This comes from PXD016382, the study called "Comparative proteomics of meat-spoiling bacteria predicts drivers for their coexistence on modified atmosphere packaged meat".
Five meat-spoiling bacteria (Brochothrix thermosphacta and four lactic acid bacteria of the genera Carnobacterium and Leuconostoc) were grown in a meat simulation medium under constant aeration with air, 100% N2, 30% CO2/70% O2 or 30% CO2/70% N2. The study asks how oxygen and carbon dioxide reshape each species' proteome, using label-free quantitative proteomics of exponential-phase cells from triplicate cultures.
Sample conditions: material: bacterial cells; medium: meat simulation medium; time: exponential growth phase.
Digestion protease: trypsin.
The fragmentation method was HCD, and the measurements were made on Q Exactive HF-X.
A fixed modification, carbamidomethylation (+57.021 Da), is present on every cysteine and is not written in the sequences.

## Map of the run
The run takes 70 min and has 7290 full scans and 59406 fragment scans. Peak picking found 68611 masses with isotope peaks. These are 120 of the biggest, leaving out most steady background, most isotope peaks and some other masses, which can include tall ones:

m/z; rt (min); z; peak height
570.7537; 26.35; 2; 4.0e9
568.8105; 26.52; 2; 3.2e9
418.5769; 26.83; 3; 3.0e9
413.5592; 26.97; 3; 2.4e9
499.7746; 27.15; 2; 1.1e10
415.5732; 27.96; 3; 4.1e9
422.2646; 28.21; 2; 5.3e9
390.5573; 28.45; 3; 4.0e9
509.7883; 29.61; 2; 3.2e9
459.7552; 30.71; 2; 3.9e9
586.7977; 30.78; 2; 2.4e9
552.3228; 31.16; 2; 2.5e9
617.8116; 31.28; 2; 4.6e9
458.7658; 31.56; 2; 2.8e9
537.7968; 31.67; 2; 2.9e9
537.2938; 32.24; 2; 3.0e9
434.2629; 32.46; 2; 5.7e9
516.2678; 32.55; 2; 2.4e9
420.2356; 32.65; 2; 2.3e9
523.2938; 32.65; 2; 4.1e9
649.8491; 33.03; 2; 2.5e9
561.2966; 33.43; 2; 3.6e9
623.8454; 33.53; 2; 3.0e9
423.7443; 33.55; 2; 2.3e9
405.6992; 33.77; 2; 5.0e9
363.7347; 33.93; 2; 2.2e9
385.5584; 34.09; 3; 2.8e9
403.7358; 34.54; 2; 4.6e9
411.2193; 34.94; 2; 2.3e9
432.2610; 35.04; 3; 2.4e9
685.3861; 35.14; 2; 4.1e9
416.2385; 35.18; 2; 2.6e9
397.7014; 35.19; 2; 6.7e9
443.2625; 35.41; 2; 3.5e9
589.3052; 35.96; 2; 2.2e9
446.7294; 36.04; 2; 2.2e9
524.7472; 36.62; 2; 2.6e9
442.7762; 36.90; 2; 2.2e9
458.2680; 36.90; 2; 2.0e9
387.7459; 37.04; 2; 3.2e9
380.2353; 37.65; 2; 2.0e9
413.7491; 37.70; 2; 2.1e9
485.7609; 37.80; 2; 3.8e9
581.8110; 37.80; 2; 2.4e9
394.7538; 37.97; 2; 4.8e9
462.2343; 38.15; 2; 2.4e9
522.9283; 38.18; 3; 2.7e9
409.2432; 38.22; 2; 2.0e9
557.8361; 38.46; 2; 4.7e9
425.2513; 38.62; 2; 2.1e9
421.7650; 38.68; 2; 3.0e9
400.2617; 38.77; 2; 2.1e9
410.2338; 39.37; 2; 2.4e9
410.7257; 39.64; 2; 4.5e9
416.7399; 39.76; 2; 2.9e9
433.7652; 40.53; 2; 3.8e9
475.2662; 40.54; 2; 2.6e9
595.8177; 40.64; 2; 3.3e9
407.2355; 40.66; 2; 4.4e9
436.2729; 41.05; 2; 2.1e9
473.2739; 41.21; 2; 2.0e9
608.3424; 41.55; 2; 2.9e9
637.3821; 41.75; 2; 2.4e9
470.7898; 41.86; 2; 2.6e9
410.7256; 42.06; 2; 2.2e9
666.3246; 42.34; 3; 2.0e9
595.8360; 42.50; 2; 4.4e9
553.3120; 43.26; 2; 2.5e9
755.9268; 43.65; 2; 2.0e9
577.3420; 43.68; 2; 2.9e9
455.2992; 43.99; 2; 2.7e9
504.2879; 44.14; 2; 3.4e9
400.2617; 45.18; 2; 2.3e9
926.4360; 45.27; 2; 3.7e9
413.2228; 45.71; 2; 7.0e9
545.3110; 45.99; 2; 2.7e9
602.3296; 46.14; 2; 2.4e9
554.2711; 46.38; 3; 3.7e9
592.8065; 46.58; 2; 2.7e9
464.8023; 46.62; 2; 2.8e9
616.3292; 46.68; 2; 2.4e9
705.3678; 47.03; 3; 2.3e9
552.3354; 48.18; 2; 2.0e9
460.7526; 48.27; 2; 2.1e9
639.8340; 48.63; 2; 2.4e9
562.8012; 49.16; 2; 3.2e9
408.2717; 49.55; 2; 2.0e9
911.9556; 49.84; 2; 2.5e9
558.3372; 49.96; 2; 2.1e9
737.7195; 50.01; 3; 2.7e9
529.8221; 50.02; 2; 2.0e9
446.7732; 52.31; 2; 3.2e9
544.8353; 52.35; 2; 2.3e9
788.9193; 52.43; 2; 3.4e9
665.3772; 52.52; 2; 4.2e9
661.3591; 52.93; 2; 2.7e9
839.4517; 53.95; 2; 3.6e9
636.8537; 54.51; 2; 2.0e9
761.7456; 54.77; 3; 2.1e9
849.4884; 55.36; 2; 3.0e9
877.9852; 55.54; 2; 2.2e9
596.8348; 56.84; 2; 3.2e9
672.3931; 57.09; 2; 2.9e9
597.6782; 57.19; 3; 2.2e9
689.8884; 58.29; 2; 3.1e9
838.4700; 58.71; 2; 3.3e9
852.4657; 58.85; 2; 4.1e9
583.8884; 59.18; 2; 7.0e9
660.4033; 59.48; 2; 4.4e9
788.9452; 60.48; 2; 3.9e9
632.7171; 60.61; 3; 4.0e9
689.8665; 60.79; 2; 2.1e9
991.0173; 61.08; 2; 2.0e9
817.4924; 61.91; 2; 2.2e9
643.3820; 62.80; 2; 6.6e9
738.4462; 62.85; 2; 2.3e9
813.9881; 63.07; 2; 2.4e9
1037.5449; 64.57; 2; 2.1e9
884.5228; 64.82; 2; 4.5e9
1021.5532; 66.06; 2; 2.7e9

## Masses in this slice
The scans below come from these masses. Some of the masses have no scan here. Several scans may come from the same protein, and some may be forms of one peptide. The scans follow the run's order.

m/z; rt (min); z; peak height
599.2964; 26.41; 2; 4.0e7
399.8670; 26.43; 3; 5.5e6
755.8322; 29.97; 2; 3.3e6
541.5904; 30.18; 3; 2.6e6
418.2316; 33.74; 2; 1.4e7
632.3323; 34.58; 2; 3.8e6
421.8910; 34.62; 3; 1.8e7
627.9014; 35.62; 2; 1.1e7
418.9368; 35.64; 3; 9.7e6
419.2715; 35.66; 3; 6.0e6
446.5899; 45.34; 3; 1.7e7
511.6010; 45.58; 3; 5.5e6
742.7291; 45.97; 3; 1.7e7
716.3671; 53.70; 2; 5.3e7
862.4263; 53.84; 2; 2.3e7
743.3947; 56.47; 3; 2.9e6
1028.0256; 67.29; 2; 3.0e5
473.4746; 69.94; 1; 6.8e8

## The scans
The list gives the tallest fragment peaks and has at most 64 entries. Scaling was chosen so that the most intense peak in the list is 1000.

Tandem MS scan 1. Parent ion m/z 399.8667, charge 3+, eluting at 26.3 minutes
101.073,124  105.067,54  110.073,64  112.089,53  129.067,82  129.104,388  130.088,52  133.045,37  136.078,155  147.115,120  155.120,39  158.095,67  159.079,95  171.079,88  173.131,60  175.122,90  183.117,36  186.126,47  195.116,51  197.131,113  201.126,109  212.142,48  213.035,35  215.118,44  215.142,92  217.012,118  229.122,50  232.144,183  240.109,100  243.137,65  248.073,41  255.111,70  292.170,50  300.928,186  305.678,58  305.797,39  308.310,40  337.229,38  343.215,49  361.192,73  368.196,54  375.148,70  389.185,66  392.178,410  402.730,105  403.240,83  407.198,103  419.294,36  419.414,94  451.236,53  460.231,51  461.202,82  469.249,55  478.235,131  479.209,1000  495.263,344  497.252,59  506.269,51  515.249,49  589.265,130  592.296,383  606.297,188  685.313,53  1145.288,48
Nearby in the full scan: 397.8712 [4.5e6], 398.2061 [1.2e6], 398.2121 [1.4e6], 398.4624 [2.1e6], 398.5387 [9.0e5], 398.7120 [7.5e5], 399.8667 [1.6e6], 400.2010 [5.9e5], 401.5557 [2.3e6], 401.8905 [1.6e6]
Identified fragments: 175.12 -> y1 +R, 232.14 -> y2 +G, 392.18 -> y3 +C, 479.21 -> y4 +S, 240.11 -> y4 2+, 592.30 -> y5 +L, 292.17 -> b2 +KY, 407.20 -> b3 +D, 478.24 -> b4 +A, 606.30 -> b5 +Q, 158.10 -> y1-NH3, 215.12 -> y2-NH3, 375.15 -> y3-NH3, 461.20 -> y4-H2O, 389.19 -> b3-H2O, 460.23 -> b4-H2O, 589.27 -> b5-NH3, 173.13 -> internal LS-CO, 183.12 -> internal LS-H2O, 201.13 -> internal LS, 248.07 -> internal SC, 101.07 -> imm. Q, 112.09 -> imm. R-NH3, 133.05 -> imm. C(cam), 136.08 -> imm. Y
Assignment: KYDAQLSCGR [99%]

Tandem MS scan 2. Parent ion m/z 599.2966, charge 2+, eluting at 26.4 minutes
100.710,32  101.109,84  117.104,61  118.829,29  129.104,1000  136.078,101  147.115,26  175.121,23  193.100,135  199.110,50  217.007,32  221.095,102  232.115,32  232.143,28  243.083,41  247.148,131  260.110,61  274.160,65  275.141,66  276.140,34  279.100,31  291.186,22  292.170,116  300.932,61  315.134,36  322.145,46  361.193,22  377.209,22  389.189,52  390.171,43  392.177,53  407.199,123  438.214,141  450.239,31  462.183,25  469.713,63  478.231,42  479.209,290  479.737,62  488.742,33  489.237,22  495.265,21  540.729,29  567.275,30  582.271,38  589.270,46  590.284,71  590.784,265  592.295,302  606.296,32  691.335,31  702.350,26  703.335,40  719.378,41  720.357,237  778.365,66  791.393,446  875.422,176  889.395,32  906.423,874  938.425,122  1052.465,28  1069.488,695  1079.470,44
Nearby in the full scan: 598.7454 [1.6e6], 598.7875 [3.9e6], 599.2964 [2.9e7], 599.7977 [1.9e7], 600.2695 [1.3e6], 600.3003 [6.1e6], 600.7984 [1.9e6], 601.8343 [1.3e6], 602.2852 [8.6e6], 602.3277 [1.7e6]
The same neutral mass as scan 1, in a different charge state and at about the same time. Recurring here: scan 1's b3, b4, b5, y1, y2, y3, y4 and y5.
Identified fragments: 175.12 -> y1 +R, 232.14 -> y2 +G, 392.18 -> y3 +C, 479.21 -> y4 +S, 592.30 -> y5 +L, 720.36 -> y6 +Q, 791.39 -> y7 +A, 906.42 -> y8 +D, 1069.49 -> y9 +Y, 292.17 -> b2 +KY, 407.20 -> b3 +D, 478.23 -> b4 +A, 606.30 -> b5 +Q, 719.38 -> b6 +L, 462.18 -> y4-NH3, 703.34 -> y6-NH3, 889.40 -> y8-NH3, 1052.47 -> y9-NH3, 274.16 -> b2-H2O, 275.14 -> b2-NH3, 389.19 -> b3-H2O, 390.17 -> b3-NH3, 589.27 -> b5-NH3, 702.35 -> b6-NH3, 101.11 -> a1, 450.24 -> a4, 590.28 -> p-H2O 2+, 590.78 -> p-NH3 2+, 279.10 -> internal YD, 315.13 -> internal DAQ, 136.08 -> imm. Y
Assignment: KYDAQLSCGR [99%]

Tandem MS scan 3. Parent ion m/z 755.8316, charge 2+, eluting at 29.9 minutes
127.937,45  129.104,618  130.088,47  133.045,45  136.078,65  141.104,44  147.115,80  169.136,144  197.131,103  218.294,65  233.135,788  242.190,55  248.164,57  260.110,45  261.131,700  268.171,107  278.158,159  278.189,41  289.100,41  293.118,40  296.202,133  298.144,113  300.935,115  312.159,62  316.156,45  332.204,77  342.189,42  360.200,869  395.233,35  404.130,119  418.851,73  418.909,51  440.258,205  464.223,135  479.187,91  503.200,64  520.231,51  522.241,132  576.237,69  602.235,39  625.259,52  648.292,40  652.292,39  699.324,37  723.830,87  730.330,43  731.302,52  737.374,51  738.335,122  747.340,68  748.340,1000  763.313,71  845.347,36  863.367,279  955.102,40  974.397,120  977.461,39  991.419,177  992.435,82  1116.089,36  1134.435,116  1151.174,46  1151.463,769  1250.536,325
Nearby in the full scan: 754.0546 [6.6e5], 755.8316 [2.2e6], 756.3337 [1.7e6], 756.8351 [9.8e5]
Identified fragments: 147.12 -> y1 +K, 248.16 -> y2 +T, 522.24 -> y4 +CN, 748.34 -> y6 +PE, 863.37 -> y7 +D, 991.42 -> y8 +Q, 1151.46 -> y9 +C, 576.24 -> y9 2+, 1250.54 -> y10 +V, 261.13 -> b2 +M(+15.99)L, 360.20 -> b3 +V, 520.23 -> b4 +C, 648.29 -> b5 +Q, 763.31 -> b6 +D, 129.10 -> y1-H2O, 130.09 -> y1-NH3, 730.33 -> y6-H2O, 845.35 -> y7-H2O, 974.40 -> y8-NH3, 1134.44 -> y9-NH3, 197.13 -> b2-CH4SO, 296.20 -> b3-CH4SO, 342.19 -> b3-H2O, 699.32 -> b6-CH4SO, 233.14 -> a2, 332.20 -> a3, 723.83 -> p-CH4SO 2+, 260.11 -> internal VC, 289.10 -> internal CQ, 404.13 -> internal CQD, 503.20 -> internal VCQD, 602.24 -> internal PECNT, 133.05 -> imm. C(cam)
Assignment: M(+15.99)LVCQDPECNTK [99%]

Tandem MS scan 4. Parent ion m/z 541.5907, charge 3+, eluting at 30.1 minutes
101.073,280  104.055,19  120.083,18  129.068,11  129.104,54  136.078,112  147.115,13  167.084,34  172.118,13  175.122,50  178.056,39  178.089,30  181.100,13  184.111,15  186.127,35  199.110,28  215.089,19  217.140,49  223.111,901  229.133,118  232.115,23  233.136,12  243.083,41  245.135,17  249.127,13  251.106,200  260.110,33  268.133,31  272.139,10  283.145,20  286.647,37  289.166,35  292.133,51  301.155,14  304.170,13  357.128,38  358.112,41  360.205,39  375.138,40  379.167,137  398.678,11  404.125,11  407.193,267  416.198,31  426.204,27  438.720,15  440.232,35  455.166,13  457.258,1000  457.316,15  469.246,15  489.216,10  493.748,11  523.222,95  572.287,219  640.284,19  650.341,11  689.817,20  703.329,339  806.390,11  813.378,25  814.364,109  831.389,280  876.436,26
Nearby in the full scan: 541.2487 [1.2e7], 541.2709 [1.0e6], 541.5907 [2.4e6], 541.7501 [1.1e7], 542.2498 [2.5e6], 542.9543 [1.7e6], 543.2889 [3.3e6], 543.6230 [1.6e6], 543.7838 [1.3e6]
Identified fragments: 147.12 -> y1 +K, 650.34 -> y5, 876.44 -> y7 +PE, 438.72 -> y7 2+, 640.28 -> y10 2+ +CQD, 689.82 -> y11 2+ +V, 245.14 -> b2 +ML, 129.10 -> y1-H2O, 217.14 -> a2, 101.07 -> imm. Q, 104.06 -> imm. M
Assignment: MLVCQDPECNTKK [90%]
Likely also present: SYQMDPANR/2 at m/z 541.25, with 175.12 -> y1, 251.11 -> b2, 289.17 -> y2, 360.21 -> y3, 379.17 -> b3, 457.26 -> y4, 572.29 -> y5, 703.33 -> y6, 831.39 -> y7

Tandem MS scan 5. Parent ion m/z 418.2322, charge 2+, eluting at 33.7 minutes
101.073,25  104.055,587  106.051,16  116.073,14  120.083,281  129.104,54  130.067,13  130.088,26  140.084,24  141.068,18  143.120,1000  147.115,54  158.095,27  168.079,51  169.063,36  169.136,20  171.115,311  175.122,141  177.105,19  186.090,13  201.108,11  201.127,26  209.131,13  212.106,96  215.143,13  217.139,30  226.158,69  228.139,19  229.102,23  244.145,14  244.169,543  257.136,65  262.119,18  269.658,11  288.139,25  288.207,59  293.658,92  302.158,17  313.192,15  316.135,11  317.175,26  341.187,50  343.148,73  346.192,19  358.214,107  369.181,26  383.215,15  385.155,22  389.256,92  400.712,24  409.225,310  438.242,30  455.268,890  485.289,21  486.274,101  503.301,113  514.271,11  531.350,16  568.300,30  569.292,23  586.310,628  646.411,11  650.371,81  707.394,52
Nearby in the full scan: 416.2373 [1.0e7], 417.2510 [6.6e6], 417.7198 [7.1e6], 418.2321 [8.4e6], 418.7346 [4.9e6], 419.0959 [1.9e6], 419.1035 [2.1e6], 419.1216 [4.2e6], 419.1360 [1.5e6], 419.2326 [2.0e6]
Identified fragments: 175.12 -> y1 +R, 288.21 -> y2 +L, 389.26 -> y3 +T, 503.30 -> y4 +N, 650.37 -> y5 +F, 707.39 -> y6 +G, 186.09 -> b2 +QG, 485.29 -> y4-H2O, 486.27 -> y4-NH3, 317.18 -> y5-NH3 2+, 168.08 -> b2-H2O, 169.06 -> b2-NH3, 316.14 -> b3-NH3, 101.07 -> a1, 158.10 -> a2, 409.23 -> p-H2O 2+, 120.08 -> imm. F
Assignment: QGFNTLR [99%]

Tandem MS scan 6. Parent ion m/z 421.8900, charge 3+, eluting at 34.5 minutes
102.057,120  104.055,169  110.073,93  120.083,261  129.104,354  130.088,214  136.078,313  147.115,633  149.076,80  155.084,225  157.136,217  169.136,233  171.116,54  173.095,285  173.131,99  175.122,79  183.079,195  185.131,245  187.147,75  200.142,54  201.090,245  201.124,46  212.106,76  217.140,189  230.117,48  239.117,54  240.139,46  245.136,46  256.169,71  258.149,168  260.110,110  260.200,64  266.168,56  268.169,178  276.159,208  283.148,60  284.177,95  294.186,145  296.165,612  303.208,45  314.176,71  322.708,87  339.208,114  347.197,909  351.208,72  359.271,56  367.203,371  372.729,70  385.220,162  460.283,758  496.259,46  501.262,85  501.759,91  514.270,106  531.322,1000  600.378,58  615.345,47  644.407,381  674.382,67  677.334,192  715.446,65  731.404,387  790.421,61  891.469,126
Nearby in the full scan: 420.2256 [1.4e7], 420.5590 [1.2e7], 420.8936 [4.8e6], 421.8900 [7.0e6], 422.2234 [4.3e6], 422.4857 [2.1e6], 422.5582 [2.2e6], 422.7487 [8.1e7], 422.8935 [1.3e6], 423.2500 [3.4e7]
Identified fragments: 147.12 -> y1 +K, 284.18 -> y2 +H, 514.27 -> y4 +ET, 677.33 -> y5 +Y, 790.42 -> y6 +L, 891.47 -> y7 +T, 245.14 -> b2 +IM, 129.10 -> y1-H2O, 130.09 -> y1-NH3, 266.17 -> y2-H2O, 496.26 -> y4-H2O, 501.26 -> y8-H2O 2+, 501.76 -> y8-NH3 2+, 217.14 -> a2, 102.06 -> imm. E, 104.06 -> imm. M, 110.07 -> imm. H, 136.08 -> imm. Y
Assignment: IMQTLYETHK [99%]

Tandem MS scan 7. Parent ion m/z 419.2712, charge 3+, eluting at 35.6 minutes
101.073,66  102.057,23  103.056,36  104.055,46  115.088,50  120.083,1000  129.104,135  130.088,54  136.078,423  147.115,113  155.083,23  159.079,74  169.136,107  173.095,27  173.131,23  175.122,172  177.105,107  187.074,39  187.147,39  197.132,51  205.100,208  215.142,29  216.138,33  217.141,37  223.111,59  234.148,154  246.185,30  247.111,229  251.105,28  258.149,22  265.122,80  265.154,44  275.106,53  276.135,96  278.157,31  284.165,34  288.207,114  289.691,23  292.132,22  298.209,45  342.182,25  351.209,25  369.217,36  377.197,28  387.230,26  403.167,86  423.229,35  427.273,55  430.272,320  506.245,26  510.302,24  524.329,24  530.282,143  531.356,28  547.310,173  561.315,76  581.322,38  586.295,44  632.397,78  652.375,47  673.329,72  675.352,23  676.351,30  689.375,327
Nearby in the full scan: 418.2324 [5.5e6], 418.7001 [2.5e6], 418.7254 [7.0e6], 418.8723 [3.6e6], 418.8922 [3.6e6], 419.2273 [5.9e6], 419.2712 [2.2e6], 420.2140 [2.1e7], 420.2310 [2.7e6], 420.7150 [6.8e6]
Identified fragments: 147.12 -> y1 +K, 246.19 -> y2 +V, 531.36 -> y5 +ITA, 632.40 -> y6 +T, 427.27 -> b4, 524.33 -> b5 +P, 129.10 -> y1-H2O, 130.09 -> y1-NH3, 101.07 -> imm. Q
Assignment: LKGQPVTITAVK at M+1 [85%]

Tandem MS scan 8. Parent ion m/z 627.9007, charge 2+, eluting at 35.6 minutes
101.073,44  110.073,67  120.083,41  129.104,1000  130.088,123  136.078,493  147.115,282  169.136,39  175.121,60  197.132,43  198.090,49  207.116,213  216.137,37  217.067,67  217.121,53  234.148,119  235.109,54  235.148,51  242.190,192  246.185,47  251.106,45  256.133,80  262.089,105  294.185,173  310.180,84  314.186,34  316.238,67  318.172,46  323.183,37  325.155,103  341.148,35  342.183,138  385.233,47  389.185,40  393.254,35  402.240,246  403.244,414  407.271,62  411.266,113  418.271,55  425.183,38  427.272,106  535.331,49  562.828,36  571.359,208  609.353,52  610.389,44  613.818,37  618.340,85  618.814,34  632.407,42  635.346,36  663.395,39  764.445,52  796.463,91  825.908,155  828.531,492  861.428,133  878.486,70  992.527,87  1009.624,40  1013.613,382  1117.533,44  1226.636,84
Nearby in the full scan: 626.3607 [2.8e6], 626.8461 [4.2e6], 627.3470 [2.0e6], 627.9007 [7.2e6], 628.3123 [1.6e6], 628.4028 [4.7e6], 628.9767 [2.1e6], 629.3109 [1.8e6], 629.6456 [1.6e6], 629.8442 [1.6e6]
Identified fragments: 147.12 -> y1 +K, 246.19 -> y2 +V, 418.27 -> y4 +TA, 632.41 -> y6 +TI, 828.53 -> y8 +PV, 1013.61 -> y10 +GQ, 571.36 -> y11 2+ +K, 242.19 -> b2 +LK, 427.27 -> b4 +GQ, 1009.62 -> b10, 129.10 -> y1-H2O, 130.09 -> y1-NH3, 314.19 -> internal KGQ, 411.27 -> internal PVTI, 101.07 -> imm. Q
Assignment: LKGQPVTITAVK [99%]

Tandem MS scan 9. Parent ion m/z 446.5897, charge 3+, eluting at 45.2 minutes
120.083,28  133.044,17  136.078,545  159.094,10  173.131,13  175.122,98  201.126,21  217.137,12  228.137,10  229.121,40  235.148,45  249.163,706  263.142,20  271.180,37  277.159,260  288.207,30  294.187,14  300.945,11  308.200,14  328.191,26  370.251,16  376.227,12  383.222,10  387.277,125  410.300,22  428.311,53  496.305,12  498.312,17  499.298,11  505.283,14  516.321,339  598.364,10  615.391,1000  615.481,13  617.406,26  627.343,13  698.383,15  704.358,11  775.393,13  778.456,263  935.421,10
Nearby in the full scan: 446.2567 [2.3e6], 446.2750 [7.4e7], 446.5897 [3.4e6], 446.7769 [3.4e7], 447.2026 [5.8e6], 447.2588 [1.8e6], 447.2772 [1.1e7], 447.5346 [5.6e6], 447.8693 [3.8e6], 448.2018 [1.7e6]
Identified fragments: 175.12 -> y1 +R, 383.22 -> y3 +AH, 496.31 -> y4 +I, 627.34 -> y5 +M, 698.38 -> y6 +A, 505.28 -> y9 2+ +PTL, 228.14 -> b2 +VQ
Assignment: VQTPTLAMIAHR [90%]
Likely also present: LYVEVIR/2 at m/z 446.28, with 277.16 -> b2, 288.21 -> y2, 376.23 -> b3, 387.28 -> y3, 516.32 -> y4, 615.39 -> y5, 778.46 -> y6

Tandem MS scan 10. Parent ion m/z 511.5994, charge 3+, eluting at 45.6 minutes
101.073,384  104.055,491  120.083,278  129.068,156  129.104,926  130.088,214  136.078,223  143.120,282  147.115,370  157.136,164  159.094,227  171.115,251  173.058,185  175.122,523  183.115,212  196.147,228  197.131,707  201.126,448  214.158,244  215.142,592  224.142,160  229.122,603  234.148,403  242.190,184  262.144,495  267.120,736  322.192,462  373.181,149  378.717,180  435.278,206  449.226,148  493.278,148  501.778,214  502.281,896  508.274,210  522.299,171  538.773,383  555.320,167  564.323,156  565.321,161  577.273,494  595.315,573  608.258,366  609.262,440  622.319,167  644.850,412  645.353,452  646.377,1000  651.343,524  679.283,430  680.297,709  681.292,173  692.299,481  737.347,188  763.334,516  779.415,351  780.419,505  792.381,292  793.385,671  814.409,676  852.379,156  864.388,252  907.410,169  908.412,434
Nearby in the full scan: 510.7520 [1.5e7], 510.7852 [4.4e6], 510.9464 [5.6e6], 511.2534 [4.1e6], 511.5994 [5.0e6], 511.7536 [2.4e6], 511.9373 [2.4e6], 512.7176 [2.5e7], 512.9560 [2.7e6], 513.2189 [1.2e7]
Identified fragments: 147.12 -> y1 +K, 262.14 -> y2 +D, 577.27 -> y4 +WE, 692.30 -> y5 +D, 763.33 -> y6 +A, 864.39 -> y7 +T, 242.19 -> b2 +LK, 555.32 -> b5 +TPD, 129.10 -> y1-H2O, 130.09 -> y1-NH3, 373.18 -> y3-H2O, 159.09 -> imm. W
Assignment: LKTPDLTADWEDK at M+1 [90%]

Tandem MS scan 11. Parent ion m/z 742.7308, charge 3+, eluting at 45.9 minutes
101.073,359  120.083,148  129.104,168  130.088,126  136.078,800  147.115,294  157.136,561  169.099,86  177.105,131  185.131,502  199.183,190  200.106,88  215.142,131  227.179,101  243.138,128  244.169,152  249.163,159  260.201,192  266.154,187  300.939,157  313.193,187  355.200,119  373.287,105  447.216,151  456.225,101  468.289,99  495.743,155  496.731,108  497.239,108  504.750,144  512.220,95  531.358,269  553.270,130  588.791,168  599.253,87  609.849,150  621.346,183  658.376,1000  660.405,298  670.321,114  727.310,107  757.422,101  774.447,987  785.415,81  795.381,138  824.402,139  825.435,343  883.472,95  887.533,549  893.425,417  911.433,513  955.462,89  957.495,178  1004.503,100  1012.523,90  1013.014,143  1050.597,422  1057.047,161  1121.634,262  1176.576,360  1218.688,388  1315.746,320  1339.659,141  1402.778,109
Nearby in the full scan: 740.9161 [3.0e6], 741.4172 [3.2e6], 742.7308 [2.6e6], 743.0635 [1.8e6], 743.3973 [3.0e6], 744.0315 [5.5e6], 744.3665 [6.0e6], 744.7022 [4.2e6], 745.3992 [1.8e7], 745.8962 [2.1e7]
Identified fragments: 147.12 -> y1 +K, 260.20 -> y2 +L, 373.29 -> y3 +L, 531.36 -> y5 +GT, 660.41 -> y6 +E, 774.45 -> y7 +N, 887.53 -> y8 +L, 1050.60 -> y9 +Y, 1121.63 -> y10 +A, 1218.69 -> y11 +P, 609.85 -> y11 2+, 1315.75 -> y12 +P, 658.38 -> y12 2+, 1402.78 -> y13 +S, 957.50 -> y18 2+, 1057.05 -> y20 2+ +AQ, 185.13 -> b2 +LA, 313.19 -> b3 +Q, 824.40 -> b8, 911.43 -> b9 +S, 456.23 -> b9 2+, 504.75 -> b10 2+ +P, 553.27 -> b11 2+ +P, 1176.58 -> b12 +A, 588.79 -> b12 2+, 1339.66 -> b13 +Y, 670.32 -> b13 2+, 129.10 -> y1-H2O, 130.09 -> y1-NH3, 757.42 -> y7-NH3, 1012.52 -> y19-H2O 2+, 1013.01 -> y19-NH3 2+, 893.43 -> b9-H2O, 447.22 -> b9-H2O 2+, 495.74 -> b10-H2O 2+, 157.14 -> a2, 169.10 -> internal PA, 199.18 -> internal LL-CO, 200.11 -> internal AQ, 215.14 -> internal TL, 227.18 -> internal LL, 266.15 -> internal PPA, 101.07 -> imm. Q, 136.08 -> imm. Y
Assignment: LAQSEGHTSPPAYLNEGTLLK [99%]

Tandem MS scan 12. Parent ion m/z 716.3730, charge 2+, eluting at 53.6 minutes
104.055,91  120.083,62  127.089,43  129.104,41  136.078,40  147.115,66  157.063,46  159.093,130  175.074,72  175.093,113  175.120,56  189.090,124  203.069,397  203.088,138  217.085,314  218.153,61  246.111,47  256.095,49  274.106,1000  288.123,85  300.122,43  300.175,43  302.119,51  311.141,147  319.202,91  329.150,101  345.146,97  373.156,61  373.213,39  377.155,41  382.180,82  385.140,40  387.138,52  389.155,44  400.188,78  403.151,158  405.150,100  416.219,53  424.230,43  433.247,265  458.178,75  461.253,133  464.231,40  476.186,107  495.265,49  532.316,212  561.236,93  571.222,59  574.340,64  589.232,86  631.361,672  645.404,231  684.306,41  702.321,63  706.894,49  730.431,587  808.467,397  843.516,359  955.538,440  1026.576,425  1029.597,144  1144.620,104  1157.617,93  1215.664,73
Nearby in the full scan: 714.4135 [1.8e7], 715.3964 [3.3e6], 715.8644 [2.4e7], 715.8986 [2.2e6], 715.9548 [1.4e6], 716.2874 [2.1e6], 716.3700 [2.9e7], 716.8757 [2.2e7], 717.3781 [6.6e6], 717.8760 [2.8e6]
Identified fragments: 175.12 -> y1 +R, 461.25 -> y4 +NAT, 574.34 -> y5 +I, 631.36 -> y6 +G, 730.43 -> y7 +V, 843.52 -> y8 +L, 1029.60 -> y9 +W, 1144.62 -> y10 +D, 1215.66 -> y11 +A, 217.09 -> b2 +SE, 288.12 -> b3 +A, 403.15 -> b4 +D, 589.23 -> b5 +W, 702.32 -> b6 +L, 385.14 -> b4-H2O, 571.22 -> b5-H2O, 684.31 -> b6-H2O, 189.09 -> a2, 561.24 -> a5, 373.16 -> internal ADW, 159.09 -> imm. W
Assignment: SEADWLVGINATR [99%]

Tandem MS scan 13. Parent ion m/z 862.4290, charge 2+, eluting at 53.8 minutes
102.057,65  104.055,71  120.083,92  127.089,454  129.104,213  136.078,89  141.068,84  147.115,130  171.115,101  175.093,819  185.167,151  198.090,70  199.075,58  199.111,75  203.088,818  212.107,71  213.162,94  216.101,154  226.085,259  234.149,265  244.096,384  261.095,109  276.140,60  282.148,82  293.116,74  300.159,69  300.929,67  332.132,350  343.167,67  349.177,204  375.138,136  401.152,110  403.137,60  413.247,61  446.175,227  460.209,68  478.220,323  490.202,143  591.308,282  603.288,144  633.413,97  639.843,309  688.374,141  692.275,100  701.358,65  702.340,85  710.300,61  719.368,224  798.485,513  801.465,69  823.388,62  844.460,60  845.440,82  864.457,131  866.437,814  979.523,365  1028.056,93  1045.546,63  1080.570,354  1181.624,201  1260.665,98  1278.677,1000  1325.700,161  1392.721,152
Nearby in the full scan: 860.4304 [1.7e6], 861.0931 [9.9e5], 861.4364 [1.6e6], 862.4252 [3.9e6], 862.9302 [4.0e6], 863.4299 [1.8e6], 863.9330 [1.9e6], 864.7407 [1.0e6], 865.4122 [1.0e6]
Identified fragments: 147.12 -> y1 +K, 234.15 -> y2 +S, 349.18 -> y3 +D, 478.22 -> y4 +E, 591.31 -> y5 +I, 719.37 -> y6 +Q, 866.44 -> y7 +F, 979.52 -> y8 +I, 1080.57 -> y9 +T, 1181.62 -> y10 +T, 1278.68 -> y11 +P, 639.84 -> y11 2+, 1392.72 -> y12 +N, 203.09 -> b2 +AM, 332.13 -> b3 +E, 446.18 -> b4 +N, 129.10 -> y1-H2O, 460.21 -> y4-H2O, 701.36 -> y6-H2O, 702.34 -> y6-NH3, 1260.67 -> y11-H2O, 175.09 -> a2, 171.12 -> internal PT-CO, 199.11 -> internal PT, 212.11 -> internal NP, 216.10 -> internal EN-CO, 226.09 -> internal EN-H2O, 244.10 -> internal EN, 261.10 -> internal ME, 276.14 -> internal FQ, 282.15 -> internal PTT-H2O, 300.16 -> internal PTT, 375.14 -> internal MEN, 413.25 -> internal PTTI, 688.37 -> internal PTTIFQ, 102.06 -> imm. E, 104.06 -> imm. M, 120.08 -> imm. F
Assignment: AMENPTTIFQIEDSK [99%]

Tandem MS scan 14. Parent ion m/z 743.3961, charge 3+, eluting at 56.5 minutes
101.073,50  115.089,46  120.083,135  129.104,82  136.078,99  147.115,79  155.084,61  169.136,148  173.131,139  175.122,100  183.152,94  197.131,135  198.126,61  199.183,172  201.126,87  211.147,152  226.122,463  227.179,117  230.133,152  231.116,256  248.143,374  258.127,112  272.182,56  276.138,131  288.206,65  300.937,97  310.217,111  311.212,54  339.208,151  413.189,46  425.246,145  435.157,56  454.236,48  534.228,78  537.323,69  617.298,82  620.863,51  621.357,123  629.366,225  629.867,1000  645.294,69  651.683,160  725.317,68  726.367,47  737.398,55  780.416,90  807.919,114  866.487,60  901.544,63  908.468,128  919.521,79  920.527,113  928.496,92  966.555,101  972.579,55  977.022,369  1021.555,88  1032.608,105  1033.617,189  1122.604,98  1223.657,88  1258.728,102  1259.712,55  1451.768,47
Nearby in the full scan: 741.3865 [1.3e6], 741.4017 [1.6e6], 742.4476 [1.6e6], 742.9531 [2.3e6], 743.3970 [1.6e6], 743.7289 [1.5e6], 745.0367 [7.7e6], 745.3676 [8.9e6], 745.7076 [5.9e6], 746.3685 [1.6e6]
Identified fragments: 175.12 -> y1 +R, 537.32 -> y4 +AYK, 780.42 -> y6 +QD, 908.47 -> y7 +Q, 1021.56 -> y8 +L, 1122.60 -> y9 +T, 1223.66 -> y10 +T, 1451.77 -> y12 +DL, 807.92 -> y13 2+ +Y, 928.50 -> y16 2+ +GAL, 977.02 -> y17 2+ +P, 651.68 -> y17 3+, 276.14 -> b2 +QF, 258.13 -> b2-H2O, 413.19 -> b4-NH3, 101.07 -> a1, 248.14 -> a2, 737.40 -> p-H2O 3+, 226.12 -> internal PGA, 339.21 -> internal PGAL, 617.30 -> internal PGALYD, 120.08 -> imm. F, 136.08 -> imm. Y
Assignment: QFPGALYDLTTLQQDAYKR [99%]

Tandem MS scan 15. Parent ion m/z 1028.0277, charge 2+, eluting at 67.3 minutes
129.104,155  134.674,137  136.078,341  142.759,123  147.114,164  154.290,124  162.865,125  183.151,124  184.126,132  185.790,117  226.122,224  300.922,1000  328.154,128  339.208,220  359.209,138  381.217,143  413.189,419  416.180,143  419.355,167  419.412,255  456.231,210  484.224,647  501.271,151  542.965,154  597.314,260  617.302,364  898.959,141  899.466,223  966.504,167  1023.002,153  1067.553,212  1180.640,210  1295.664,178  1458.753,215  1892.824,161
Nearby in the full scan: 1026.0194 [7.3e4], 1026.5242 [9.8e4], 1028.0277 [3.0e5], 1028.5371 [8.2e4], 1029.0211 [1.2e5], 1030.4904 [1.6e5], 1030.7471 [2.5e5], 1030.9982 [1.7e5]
Identified fragments: 147.11 -> y1 +K, 381.22 -> y3 +AY, 966.50 -> y8, 1067.55 -> y9 +T, 1180.64 -> y10 +L, 1295.66 -> y11 +D, 1458.75 -> y12 +Y, 898.96 -> y16 2+, 413.19 -> b4, 484.22 -> b5 +A, 597.31 -> b6 +L, 129.10 -> y1-H2O, 456.23 -> a5, 226.12 -> internal PGA, 339.21 -> internal PGAL, 617.30 -> internal PGALYD, 136.08 -> imm. Y, 899.47 -> y16 2+ isotope
Assignment: (-17.03)-QFPGALYDLTTLQQDAYK [99%]

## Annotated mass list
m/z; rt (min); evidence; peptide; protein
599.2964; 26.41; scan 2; KYDAQLSCGR; topB
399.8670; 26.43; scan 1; KYDAQLSCGR; topB
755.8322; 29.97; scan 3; M(+15.99)LVCQDPECNTK; topB
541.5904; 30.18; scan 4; MLVCQDPECNTKK; topB
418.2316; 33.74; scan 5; QGFNTLR; topB
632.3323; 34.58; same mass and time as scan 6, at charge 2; IMQTLYETHK; topB
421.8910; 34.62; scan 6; IMQTLYETHK; topB
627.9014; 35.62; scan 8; LKGQPVTITAVK; topB
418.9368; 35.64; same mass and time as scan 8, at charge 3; LKGQPVTITAVK; topB
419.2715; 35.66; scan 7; LKGQPVTITAVK at M+1; topB
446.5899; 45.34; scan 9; VQTPTLAMIAHR; topB
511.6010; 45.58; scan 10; LKTPDLTADWEDK at M+1; topB
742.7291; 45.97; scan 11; LAQSEGHTSPPAYLNEGTLLK; topB
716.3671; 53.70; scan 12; SEADWLVGINATR; topB
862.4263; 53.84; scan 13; AMENPTTIFQIEDSK; topB
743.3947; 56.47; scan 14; QFPGALYDLTTLQQDAYKR; topB
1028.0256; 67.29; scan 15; (-17.03)-QFPGALYDLTTLQQDAYK; topB
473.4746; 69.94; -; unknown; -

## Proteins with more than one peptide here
- Scans 1, 2, 3, 4, 5, 6, 7, 8, 9, 10, 11, 12, 13, 14 and 15: 13 peptides of DNA topoisomerase 3 (topB, A0A1D2K9H7). These scans cover residues 142-148, 164-176, 181-202, 250-261, 267-285, 296-305, 456-491, 545-557 and 620-632 of its 721 residues.